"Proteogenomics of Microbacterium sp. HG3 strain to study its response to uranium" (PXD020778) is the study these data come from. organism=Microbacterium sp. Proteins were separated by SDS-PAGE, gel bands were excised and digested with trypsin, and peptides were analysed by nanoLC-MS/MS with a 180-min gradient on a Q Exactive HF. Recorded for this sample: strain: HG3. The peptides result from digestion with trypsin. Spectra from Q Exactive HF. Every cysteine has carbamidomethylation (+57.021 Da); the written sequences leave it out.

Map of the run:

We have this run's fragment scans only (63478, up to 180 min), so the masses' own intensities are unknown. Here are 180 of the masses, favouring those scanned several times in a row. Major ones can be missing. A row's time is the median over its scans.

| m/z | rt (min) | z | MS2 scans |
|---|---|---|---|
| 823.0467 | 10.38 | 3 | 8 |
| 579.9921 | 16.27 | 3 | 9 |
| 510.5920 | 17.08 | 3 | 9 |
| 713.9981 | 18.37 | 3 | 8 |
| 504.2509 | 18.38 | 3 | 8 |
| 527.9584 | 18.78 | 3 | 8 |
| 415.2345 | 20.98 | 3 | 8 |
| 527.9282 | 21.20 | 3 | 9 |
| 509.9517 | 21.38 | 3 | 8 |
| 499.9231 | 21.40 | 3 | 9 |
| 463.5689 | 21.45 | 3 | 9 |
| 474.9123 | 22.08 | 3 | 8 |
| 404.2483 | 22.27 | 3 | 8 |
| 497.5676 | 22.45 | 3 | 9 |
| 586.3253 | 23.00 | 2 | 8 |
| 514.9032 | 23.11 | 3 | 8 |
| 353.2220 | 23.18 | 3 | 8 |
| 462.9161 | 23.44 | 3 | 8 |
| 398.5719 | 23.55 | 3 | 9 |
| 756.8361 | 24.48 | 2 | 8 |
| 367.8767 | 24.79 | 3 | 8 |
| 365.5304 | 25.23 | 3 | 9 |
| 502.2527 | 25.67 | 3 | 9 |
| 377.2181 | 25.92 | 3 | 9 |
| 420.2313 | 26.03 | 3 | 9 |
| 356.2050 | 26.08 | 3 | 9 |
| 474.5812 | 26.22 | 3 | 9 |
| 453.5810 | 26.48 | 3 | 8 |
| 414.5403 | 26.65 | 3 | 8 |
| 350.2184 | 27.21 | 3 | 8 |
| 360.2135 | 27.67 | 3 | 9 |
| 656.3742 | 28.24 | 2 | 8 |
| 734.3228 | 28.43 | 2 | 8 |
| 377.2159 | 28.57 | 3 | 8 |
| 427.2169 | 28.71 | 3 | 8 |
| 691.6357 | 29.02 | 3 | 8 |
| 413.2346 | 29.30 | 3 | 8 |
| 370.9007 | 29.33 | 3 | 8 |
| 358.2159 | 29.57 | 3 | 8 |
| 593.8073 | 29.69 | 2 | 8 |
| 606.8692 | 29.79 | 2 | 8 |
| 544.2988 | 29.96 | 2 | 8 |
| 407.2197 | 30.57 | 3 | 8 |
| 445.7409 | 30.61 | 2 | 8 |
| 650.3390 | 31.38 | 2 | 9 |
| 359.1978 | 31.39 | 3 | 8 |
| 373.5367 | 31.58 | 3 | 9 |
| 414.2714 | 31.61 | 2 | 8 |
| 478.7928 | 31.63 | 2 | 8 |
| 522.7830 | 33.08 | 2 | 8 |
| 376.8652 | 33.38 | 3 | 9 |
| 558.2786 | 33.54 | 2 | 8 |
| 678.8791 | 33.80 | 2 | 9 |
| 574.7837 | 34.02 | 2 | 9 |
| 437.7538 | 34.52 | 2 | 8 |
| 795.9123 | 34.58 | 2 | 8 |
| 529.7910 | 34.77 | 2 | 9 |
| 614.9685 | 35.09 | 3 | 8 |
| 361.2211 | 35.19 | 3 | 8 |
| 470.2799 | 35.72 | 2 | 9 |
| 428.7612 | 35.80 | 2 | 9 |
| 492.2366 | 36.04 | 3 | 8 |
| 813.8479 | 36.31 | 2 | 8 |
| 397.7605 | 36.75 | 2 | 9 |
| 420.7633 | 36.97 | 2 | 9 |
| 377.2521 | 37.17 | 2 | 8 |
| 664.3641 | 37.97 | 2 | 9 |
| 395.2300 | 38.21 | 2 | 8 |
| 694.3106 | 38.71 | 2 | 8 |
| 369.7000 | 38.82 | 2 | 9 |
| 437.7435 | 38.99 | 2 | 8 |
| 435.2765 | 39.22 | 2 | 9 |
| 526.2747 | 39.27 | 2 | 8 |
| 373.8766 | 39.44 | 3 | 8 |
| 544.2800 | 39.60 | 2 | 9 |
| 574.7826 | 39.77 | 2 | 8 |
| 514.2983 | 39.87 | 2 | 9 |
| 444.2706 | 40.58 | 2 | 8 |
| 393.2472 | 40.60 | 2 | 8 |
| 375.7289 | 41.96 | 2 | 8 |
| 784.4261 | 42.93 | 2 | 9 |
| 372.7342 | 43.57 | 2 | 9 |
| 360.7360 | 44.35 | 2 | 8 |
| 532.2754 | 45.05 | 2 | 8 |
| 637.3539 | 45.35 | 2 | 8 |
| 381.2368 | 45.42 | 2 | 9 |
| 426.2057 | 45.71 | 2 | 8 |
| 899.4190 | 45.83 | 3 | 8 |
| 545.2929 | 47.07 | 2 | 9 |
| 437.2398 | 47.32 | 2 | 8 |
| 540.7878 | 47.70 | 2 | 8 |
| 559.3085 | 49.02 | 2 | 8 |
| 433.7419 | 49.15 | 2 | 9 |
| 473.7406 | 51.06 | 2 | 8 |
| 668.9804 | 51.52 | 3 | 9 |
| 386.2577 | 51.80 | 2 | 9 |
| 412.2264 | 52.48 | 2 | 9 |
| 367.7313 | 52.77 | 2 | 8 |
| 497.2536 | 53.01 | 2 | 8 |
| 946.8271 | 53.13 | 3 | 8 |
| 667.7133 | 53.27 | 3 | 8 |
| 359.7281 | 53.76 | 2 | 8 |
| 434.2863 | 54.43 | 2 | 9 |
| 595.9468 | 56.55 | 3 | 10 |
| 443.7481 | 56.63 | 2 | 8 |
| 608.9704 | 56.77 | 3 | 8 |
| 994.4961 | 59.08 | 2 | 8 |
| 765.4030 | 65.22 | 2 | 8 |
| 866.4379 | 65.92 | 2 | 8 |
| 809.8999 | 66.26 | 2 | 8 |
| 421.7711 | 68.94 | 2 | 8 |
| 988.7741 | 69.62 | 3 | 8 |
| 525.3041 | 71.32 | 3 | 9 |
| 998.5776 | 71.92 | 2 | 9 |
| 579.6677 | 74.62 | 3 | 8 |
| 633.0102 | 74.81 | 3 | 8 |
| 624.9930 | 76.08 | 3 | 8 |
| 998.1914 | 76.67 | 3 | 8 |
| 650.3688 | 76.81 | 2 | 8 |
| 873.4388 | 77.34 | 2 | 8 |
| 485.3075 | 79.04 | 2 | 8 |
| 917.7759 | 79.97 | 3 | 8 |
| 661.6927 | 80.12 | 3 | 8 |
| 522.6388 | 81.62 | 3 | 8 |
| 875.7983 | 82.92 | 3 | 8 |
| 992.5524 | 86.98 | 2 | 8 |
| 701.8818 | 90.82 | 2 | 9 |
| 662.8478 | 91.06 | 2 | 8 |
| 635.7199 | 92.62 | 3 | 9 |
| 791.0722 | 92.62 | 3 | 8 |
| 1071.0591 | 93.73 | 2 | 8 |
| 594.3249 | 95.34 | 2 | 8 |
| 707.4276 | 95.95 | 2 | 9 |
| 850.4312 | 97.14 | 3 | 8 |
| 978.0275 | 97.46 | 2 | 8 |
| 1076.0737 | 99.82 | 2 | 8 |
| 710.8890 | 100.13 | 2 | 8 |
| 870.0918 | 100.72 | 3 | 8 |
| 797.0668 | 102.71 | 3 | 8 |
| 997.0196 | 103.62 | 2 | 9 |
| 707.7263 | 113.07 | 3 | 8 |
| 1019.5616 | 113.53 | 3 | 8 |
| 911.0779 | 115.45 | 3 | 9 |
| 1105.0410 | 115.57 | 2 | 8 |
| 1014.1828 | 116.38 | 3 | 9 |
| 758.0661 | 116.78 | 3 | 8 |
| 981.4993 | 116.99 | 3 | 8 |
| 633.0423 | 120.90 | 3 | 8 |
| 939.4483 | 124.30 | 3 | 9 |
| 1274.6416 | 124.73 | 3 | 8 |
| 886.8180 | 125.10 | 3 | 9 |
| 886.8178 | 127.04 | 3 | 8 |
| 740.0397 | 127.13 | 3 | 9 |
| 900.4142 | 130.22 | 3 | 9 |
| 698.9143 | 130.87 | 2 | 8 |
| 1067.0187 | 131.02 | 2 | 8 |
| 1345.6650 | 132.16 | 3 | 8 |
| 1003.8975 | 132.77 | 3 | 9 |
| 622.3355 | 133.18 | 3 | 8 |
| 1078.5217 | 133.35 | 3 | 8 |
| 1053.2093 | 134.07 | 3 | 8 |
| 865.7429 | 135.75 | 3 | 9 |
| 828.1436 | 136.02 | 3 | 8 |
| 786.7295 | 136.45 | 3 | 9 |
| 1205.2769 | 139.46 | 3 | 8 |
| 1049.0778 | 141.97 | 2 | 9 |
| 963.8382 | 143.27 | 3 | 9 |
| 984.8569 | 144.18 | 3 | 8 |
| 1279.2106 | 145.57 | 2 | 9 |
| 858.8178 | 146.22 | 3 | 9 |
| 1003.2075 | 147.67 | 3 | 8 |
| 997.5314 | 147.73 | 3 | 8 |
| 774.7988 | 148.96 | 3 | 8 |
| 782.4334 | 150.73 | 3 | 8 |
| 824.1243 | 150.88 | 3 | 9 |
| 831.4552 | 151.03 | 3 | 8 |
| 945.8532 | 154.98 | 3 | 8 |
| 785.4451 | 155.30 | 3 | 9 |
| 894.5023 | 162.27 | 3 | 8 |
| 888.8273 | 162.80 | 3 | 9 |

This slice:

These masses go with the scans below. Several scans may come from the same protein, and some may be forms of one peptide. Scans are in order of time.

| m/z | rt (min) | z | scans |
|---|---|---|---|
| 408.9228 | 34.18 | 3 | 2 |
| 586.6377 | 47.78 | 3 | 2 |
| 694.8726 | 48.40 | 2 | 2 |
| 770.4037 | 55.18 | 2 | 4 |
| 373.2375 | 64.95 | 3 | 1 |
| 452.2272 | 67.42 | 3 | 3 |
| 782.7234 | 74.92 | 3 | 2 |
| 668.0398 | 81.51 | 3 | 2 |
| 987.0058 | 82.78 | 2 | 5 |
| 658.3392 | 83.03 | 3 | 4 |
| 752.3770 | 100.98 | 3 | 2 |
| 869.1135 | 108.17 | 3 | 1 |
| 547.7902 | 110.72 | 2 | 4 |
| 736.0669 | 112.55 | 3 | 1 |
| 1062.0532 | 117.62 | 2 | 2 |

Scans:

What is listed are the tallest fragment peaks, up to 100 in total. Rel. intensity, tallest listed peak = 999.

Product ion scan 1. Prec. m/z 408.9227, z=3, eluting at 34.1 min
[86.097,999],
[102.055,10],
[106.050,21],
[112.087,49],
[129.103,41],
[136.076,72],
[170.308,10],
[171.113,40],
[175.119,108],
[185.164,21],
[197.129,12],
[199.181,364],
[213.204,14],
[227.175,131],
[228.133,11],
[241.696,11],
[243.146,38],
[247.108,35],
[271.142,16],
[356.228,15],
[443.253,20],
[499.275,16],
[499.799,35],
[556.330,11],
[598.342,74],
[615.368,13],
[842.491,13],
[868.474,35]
Plausible peptides:
  LLLGGGVVANRR | 0.90
Marked peaks: 86.10 imm(L/I), 112.09 imm(R-NH3), 171.11 internal LG, 175.12 y1+, 199.18 a2+, 227.18 b2+, 228.13 internal LGG, 271.14 internal GGGV, 443.25 y9++, 499.28 y4-NH3+, 499.80 y10++, 556.33 y11++, 598.34 y5-NH3+, 615.37 y5+, 868.47 y9-NH3+

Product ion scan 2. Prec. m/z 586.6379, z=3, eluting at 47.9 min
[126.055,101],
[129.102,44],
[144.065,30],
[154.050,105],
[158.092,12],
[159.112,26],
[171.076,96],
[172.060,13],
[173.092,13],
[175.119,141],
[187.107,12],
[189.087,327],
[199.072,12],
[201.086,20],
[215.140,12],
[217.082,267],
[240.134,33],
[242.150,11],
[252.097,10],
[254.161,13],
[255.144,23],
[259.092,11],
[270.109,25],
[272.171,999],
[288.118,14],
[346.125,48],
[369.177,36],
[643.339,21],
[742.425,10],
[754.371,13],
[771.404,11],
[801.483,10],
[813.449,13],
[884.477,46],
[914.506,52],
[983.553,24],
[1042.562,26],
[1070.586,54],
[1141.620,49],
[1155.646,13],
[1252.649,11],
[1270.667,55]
Plausible peptides:
  SEQ[Deamidated]ASVLQTALNKDPR | 0.98
Source protein: 50S ribosomal protein L23 (rplW, A0ACD4B480, Microbacterium maritypicum)
Marked peaks: 158.09 y1-NH3+, 159.11 internal SV-CO, 173.09 internal TA, 175.12 y1+, 187.11 internal SV, 189.09 a2+, 199.07 b2-H2O+, 201.09 internal Q[Deamidated]A, 217.08 b2+, 242.15 internal LQ, 254.16 y2-H2O+, 255.14 y2-NH3+, 259.09 internal EQ[Deamidated], 270.11 internal Q[Deamidated]AS-H2O, 272.17 y2+, 288.12 internal Q[Deamidated]AS, 346.13 b3+, 742.43 y6+, 914.51 y8+, 1042.56 y9+, 1155.65 y10+

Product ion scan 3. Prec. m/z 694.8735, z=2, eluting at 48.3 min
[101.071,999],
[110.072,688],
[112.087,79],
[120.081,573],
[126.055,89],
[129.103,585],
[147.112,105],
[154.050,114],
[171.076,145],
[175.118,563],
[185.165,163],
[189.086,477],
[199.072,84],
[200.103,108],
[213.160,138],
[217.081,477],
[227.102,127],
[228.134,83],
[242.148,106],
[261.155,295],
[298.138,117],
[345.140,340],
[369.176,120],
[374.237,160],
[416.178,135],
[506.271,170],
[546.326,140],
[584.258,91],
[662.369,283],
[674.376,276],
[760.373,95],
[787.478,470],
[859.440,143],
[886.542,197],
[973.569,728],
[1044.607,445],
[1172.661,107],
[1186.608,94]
Plausible peptides:
  SEQASVLQTALNK | 0.99
Source protein: 50S ribosomal protein L23 (rplW, A0ACD4B480, Microbacterium maritypicum)
Marked peaks: 101.07 imm(Q), 129.10 y1-H2O+, 147.11 y1+, 185.17 internal VL-CO, 189.09 a2+, 199.07 b2-H2O+, 200.10 internal QA, 213.16 internal VL, 217.08 b2+, 228.13 internal LN, 242.15 internal LQ, 261.16 y2+, 345.14 b3+, 374.24 y3+, 416.18 b4+, 546.33 y5+, 584.26 b6-H2O+, 674.38 y6+, 787.48 y7+, 886.54 y8+, 973.57 y9+, 1044.61 y10+, 1172.66 y11+

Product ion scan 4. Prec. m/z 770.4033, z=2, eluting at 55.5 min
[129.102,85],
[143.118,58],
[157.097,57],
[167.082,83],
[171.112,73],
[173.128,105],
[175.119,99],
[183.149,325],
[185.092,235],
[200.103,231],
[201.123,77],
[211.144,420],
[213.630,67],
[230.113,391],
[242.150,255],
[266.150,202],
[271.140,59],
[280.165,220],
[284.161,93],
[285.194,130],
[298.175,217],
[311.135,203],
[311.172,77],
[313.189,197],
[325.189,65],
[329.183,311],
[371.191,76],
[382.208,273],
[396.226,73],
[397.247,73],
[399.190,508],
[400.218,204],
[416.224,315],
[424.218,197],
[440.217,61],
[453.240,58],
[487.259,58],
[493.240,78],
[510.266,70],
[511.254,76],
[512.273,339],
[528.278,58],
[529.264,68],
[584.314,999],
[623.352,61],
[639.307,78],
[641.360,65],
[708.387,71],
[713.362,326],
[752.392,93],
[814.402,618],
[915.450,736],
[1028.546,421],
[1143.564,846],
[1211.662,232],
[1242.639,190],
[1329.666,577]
Plausible peptides:
  LPSVDLTTEPAPGSR | 0.99
Marked peaks: 157.10 internal PS-CO, 167.08 internal PS-H2O, 175.12 y1+, 183.15 a2+, 185.09 internal PS, 211.14 b2+, 266.15 internal PAP, 280.17 b3-H2O+, 284.16 internal PSV, 298.18 b3+, 397.25 b4+, 399.19 y8-NH3++, 416.22 y4+, 487.26 y5+, 512.27 b5+, 584.31 y6+, 708.39 b7-H2O+, 713.36 y7+, 814.40 y8+, 915.45 y9+, 1028.55 y10+, 1143.56 y11+, 1242.64 y12+, 1329.67 y13+

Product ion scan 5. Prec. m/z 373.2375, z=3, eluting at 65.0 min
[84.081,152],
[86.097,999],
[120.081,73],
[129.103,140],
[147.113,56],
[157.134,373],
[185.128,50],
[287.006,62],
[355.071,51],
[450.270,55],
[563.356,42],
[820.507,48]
Plausible peptides:
  LAIEKIFGVK | 0.99
Source protein: 50S ribosomal protein L23 (rplW, A0ACD4B480, Microbacterium maritypicum)
Marked peaks: 84.08 imm(K-NH3), 86.10 imm(L/I), 120.08 imm(F), 129.10 y1-H2O+, 147.11 y1+, 157.13 a2+, 185.13 b2+, 450.27 y4+, 563.36 y5+

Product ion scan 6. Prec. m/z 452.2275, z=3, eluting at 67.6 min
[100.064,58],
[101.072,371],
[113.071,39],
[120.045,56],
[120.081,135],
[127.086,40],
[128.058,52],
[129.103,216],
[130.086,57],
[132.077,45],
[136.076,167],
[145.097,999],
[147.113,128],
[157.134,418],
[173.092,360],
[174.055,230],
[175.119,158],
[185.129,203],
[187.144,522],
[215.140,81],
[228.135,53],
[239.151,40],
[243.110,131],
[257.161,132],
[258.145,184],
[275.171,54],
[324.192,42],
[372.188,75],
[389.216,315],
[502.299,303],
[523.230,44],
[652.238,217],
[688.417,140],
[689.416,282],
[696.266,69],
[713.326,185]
Plausible peptides: no peptide assigned

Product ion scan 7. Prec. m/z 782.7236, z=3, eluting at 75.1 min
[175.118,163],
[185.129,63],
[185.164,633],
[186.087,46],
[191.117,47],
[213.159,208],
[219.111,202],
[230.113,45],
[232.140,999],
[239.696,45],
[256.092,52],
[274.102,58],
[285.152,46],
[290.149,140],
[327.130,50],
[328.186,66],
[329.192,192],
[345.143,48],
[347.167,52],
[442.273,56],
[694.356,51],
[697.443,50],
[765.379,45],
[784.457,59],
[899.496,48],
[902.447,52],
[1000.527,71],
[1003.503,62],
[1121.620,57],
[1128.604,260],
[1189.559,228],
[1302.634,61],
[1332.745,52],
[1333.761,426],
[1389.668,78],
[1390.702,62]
Plausible peptides:
  VIDSAAATDLSLGETHASFLDGR | 0.99
Marked peaks: 175.12 y1+, 185.16 a2+, 213.16 b2+, 230.11 internal SAA, 232.14 y2+, 256.09 internal DSA-H2O, 274.10 internal DSA, 328.19 b3+, 347.17 y3+, 694.36 y6+, 765.38 y7+, 902.45 y8+, 1003.50 y9+, 1189.56 y11+, 1302.63 y12+, 1389.67 y13+

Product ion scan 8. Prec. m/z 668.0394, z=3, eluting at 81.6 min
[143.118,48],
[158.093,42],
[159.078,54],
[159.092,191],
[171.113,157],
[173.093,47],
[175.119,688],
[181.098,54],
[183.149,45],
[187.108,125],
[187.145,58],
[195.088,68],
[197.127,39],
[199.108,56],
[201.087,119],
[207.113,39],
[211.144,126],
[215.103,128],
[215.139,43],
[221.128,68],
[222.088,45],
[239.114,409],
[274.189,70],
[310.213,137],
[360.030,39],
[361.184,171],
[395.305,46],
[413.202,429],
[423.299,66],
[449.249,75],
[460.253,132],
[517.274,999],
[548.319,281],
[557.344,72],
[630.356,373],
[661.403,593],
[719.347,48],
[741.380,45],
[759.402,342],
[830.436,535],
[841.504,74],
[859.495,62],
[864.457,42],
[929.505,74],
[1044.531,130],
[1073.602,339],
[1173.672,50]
Plausible peptides:
  THPIVLPTVDVAELGVADR | 0.99
Marked peaks: 143.12 internal VA-CO, 158.09 y1-NH3+, 171.11 internal VA, 173.09 internal AE-CO, 175.12 y1+, 181.10 y3++, 183.15 internal PI-CO, 187.11 internal VD-CO, 199.11 internal PT, 201.09 internal AE, 211.14 internal PI, 215.10 internal VD, 239.11 b2+, 310.21 internal PIV, 361.18 y3+, 413.20 internal PTVD, 423.30 internal PIVL, 449.25 b4+, 460.25 y4+, 517.27 y5+, 548.32 b5+, 630.36 y6+, 661.40 b6+, 741.38 y7-H2O+, 759.40 y7+, 830.44 y8+, 841.50 b8-H2O+, 859.50 b8+, 929.51 y9+, 1044.53 y10+, 1073.60 b10+

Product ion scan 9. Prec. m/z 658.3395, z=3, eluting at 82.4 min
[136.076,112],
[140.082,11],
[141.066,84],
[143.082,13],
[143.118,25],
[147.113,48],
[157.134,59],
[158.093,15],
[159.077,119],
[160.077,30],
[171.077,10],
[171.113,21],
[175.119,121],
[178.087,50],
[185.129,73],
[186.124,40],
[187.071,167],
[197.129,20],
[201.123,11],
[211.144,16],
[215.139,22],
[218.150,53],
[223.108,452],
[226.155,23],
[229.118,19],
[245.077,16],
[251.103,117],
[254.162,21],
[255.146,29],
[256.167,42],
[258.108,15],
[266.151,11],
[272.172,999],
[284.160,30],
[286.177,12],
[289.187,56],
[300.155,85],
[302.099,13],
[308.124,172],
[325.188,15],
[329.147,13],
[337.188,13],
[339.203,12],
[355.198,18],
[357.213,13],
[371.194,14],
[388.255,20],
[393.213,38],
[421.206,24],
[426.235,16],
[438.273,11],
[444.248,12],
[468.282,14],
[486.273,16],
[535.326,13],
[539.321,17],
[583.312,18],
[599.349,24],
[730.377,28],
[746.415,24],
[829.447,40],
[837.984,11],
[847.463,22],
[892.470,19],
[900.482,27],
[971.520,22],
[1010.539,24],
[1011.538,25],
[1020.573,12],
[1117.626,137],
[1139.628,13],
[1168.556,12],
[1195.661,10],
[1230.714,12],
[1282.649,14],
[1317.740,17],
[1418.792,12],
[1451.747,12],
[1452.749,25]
Plausible peptides:
  SYGLIDEGKYTFLVDPR | 0.99
Source protein: 50S ribosomal protein L23 (rplW, A0ACD4B480, Microbacterium maritypicum)
Marked peaks: 136.08 imm(Y), 143.12 internal GL-CO, 158.09 y1-NH3+, 171.11 internal GL, 175.12 y1+, 186.12 internal GK, 201.12 internal ID-CO, 223.11 a2+, 229.12 internal ID, 245.08 internal DE, 251.10 b2+, 254.16 y2-H2O+, 255.15 y2-NH3+, 272.17 y2+, 302.10 internal DEG, 308.12 b3+, 393.21 a4+, 421.21 b4+, 486.27 y4+, 599.35 y5+, 746.42 y6+, 829.45 y7-H2O+, 847.46 y7+, 1010.54 y8+, 1011.54 y8+ 13C, 1195.66 y10+
Likely also present: GEIAALTSLPKDELFVAAK, 3+, precursor 658.37. Ions: 147.11 y1+, 187.07 b2+, 218.15 y2+, 289.19 y3+, 300.16 b3+, 371.19 b4+, 388.26 y4+, 535.33 y5+, 1020.57 y9+, 1117.63 y10+, 1230.71 y11+, 1317.74 y12+, 1418.79 y13+

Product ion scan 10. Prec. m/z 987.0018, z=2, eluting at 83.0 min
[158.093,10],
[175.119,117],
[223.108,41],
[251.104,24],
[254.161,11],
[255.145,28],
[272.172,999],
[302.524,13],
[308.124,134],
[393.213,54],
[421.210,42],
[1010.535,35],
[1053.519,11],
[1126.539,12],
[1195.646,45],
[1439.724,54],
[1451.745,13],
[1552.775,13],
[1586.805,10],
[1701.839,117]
Same neutral mass as scan 9, at another charge. Shared peaks include that scan's b2+, b3+, b4+, y1+, y2+, y8+ and y10+.
Plausible peptides:
  SYGLIDEGKYTFLVDPR | 0.99
Source protein: 50S ribosomal protein L23 (rplW, A0ACD4B480, Microbacterium maritypicum)
Marked peaks: 158.09 y1-NH3+, 175.12 y1+, 223.11 a2+, 251.10 b2+, 254.16 y2-H2O+, 255.15 y2-NH3+, 272.17 y2+, 308.12 b3+, 393.21 a4+, 421.21 b4+, 1010.54 y8+, 1126.54 b10+, 1195.65 y10+, 1439.72 y12+, 1552.78 y13+, 1586.81 b14+, 1701.84 b15+

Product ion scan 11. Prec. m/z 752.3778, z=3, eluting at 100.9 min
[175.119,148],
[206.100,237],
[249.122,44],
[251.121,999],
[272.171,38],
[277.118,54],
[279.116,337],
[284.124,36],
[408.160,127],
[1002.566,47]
Plausible peptides:
  MFEATTTSGLVDALRETWAR | 0.60
Marked peaks: 175.12 y1+, 249.12 internal FE-CO, 251.12 a2+, 277.12 internal FE, 279.12 b2+, 408.16 b3+, 1002.57 y8+

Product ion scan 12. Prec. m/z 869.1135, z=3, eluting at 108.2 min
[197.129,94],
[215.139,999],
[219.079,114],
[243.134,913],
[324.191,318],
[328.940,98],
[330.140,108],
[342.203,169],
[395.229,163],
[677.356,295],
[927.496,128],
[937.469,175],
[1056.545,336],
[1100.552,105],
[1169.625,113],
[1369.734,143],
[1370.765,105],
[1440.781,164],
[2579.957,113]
Plausible peptides:
  EIVAM[Oxidation]SGNAYLASLIEHLSSQTVR | 0.90
Source protein: FadR family transcriptional regulator (NMQ05_16090, A0ACD4B4R3, Microbacterium maritypicum)
Marked peaks: 215.14 a2+, 219.08 internal AM[Oxidation], 243.13 b2+, 324.19 b3-H2O+, 330.14 internal SGNA, 342.20 b3+, 395.23 b4-H2O+, 677.36 y6+, 927.50 y8+, 1056.55 y9+, 1169.63 y10+, 1369.73 y12+, 1440.78 y13+

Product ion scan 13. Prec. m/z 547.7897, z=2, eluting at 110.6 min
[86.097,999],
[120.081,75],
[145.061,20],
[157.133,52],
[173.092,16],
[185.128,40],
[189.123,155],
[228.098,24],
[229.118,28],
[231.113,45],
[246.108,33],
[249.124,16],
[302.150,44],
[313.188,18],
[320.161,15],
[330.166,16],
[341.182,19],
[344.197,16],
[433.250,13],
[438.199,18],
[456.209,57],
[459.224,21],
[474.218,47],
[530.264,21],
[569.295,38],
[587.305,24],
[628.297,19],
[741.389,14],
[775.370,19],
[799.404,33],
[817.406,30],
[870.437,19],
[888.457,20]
Plausible peptides:
  SGTIDIFTAIG | 0.99
Source protein: 50S ribosomal protein L23 (rplW, A0ACD4B480, Microbacterium maritypicum)
Marked peaks: 86.10 imm(L/I), 120.08 imm(F), 145.06 b2+, 157.13 internal AI-CO, 173.09 internal TA, 185.13 internal AI, 189.12 y2+, 228.10 b3-H2O+, 229.12 internal ID, 231.11 internal FT-H2O, 246.11 b3+, 249.12 internal FT, 302.15 internal FTA-H2O, 320.16 internal FTA, 330.17 internal TID, 341.18 b4-H2O+, 456.21 b5-H2O+, 474.22 b5+, 569.30 b6-H2O+, 587.31 b6+, 817.41 b8-H2O+, 888.46 b9-H2O+

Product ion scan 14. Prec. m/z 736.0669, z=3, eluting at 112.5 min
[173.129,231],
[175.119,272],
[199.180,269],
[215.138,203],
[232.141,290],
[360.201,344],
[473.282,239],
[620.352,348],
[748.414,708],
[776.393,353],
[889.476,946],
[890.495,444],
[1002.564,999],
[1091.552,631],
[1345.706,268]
Plausible peptides:
  YREVDILLIDDIQFLQGR | 0.99
Marked peaks: 175.12 y1+, 232.14 y2+, 360.20 y3+, 473.28 y4+, 620.35 y5+, 748.41 y6+, 776.39 b6+, 889.48 b7+, 1002.56 b8+, 1091.55 y9+, 1345.71 b11+

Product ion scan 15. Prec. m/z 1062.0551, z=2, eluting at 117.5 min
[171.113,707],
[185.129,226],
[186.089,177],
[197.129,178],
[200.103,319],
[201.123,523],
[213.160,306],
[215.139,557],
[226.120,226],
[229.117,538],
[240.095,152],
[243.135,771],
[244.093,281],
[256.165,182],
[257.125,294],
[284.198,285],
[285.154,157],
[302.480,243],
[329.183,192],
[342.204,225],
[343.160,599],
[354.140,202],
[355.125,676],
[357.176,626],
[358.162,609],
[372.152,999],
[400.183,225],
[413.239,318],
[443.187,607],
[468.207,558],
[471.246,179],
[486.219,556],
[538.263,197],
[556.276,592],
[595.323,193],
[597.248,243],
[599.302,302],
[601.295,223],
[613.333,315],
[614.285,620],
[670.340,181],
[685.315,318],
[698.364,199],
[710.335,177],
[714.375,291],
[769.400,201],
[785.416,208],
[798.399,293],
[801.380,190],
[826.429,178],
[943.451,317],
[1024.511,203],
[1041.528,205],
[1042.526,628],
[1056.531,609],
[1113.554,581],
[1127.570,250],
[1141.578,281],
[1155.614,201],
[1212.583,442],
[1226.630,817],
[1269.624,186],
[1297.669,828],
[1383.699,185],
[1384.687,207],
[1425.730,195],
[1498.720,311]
Plausible peptides: unassigned

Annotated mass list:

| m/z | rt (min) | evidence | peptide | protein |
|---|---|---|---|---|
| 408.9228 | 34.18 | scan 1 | LLLGGGVVANRR | - |
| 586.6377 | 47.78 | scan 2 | SEQ[Deamidated]ASVLQTALNKDPR | rplW |
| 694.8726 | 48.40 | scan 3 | SEQASVLQTALNK | rplW |
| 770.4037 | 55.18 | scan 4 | LPSVDLTTEPAPGSR | - |
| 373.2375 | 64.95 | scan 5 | LAIEKIFGVK | rplW |
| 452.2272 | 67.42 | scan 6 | unlabelled | - |
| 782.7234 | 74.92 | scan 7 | VIDSAAATDLSLGETHASFLDGR | - |
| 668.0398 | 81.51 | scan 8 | THPIVLPTVDVAELGVADR | - |
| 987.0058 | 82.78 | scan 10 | SYGLIDEGKYTFLVDPR | rplW |
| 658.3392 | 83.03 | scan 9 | SYGLIDEGKYTFLVDPR | rplW |
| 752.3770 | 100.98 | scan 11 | MFEATTTSGLVDALRETWAR (uncertain) | - |
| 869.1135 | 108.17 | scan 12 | EIVAM[Oxidation]SGNAYLASLIEHLSSQTVR | FadR family transcriptional regulator (A0ACD4B4R3) |
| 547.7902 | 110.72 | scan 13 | SGTIDIFTAIG | rplW |
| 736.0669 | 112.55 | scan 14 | YREVDILLIDDIQFLQGR | - |
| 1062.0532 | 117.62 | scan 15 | unlabelled | - |

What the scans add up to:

- Scans 2, 3, 5, 9, 10 and 13: 5 peptides of 50S ribosomal protein L23 (rplW, A0ACD4B480, Microbacterium maritypicum). These scans cover residues 2-17, 29-45, 53-62 and 97-107 of its 107 residues.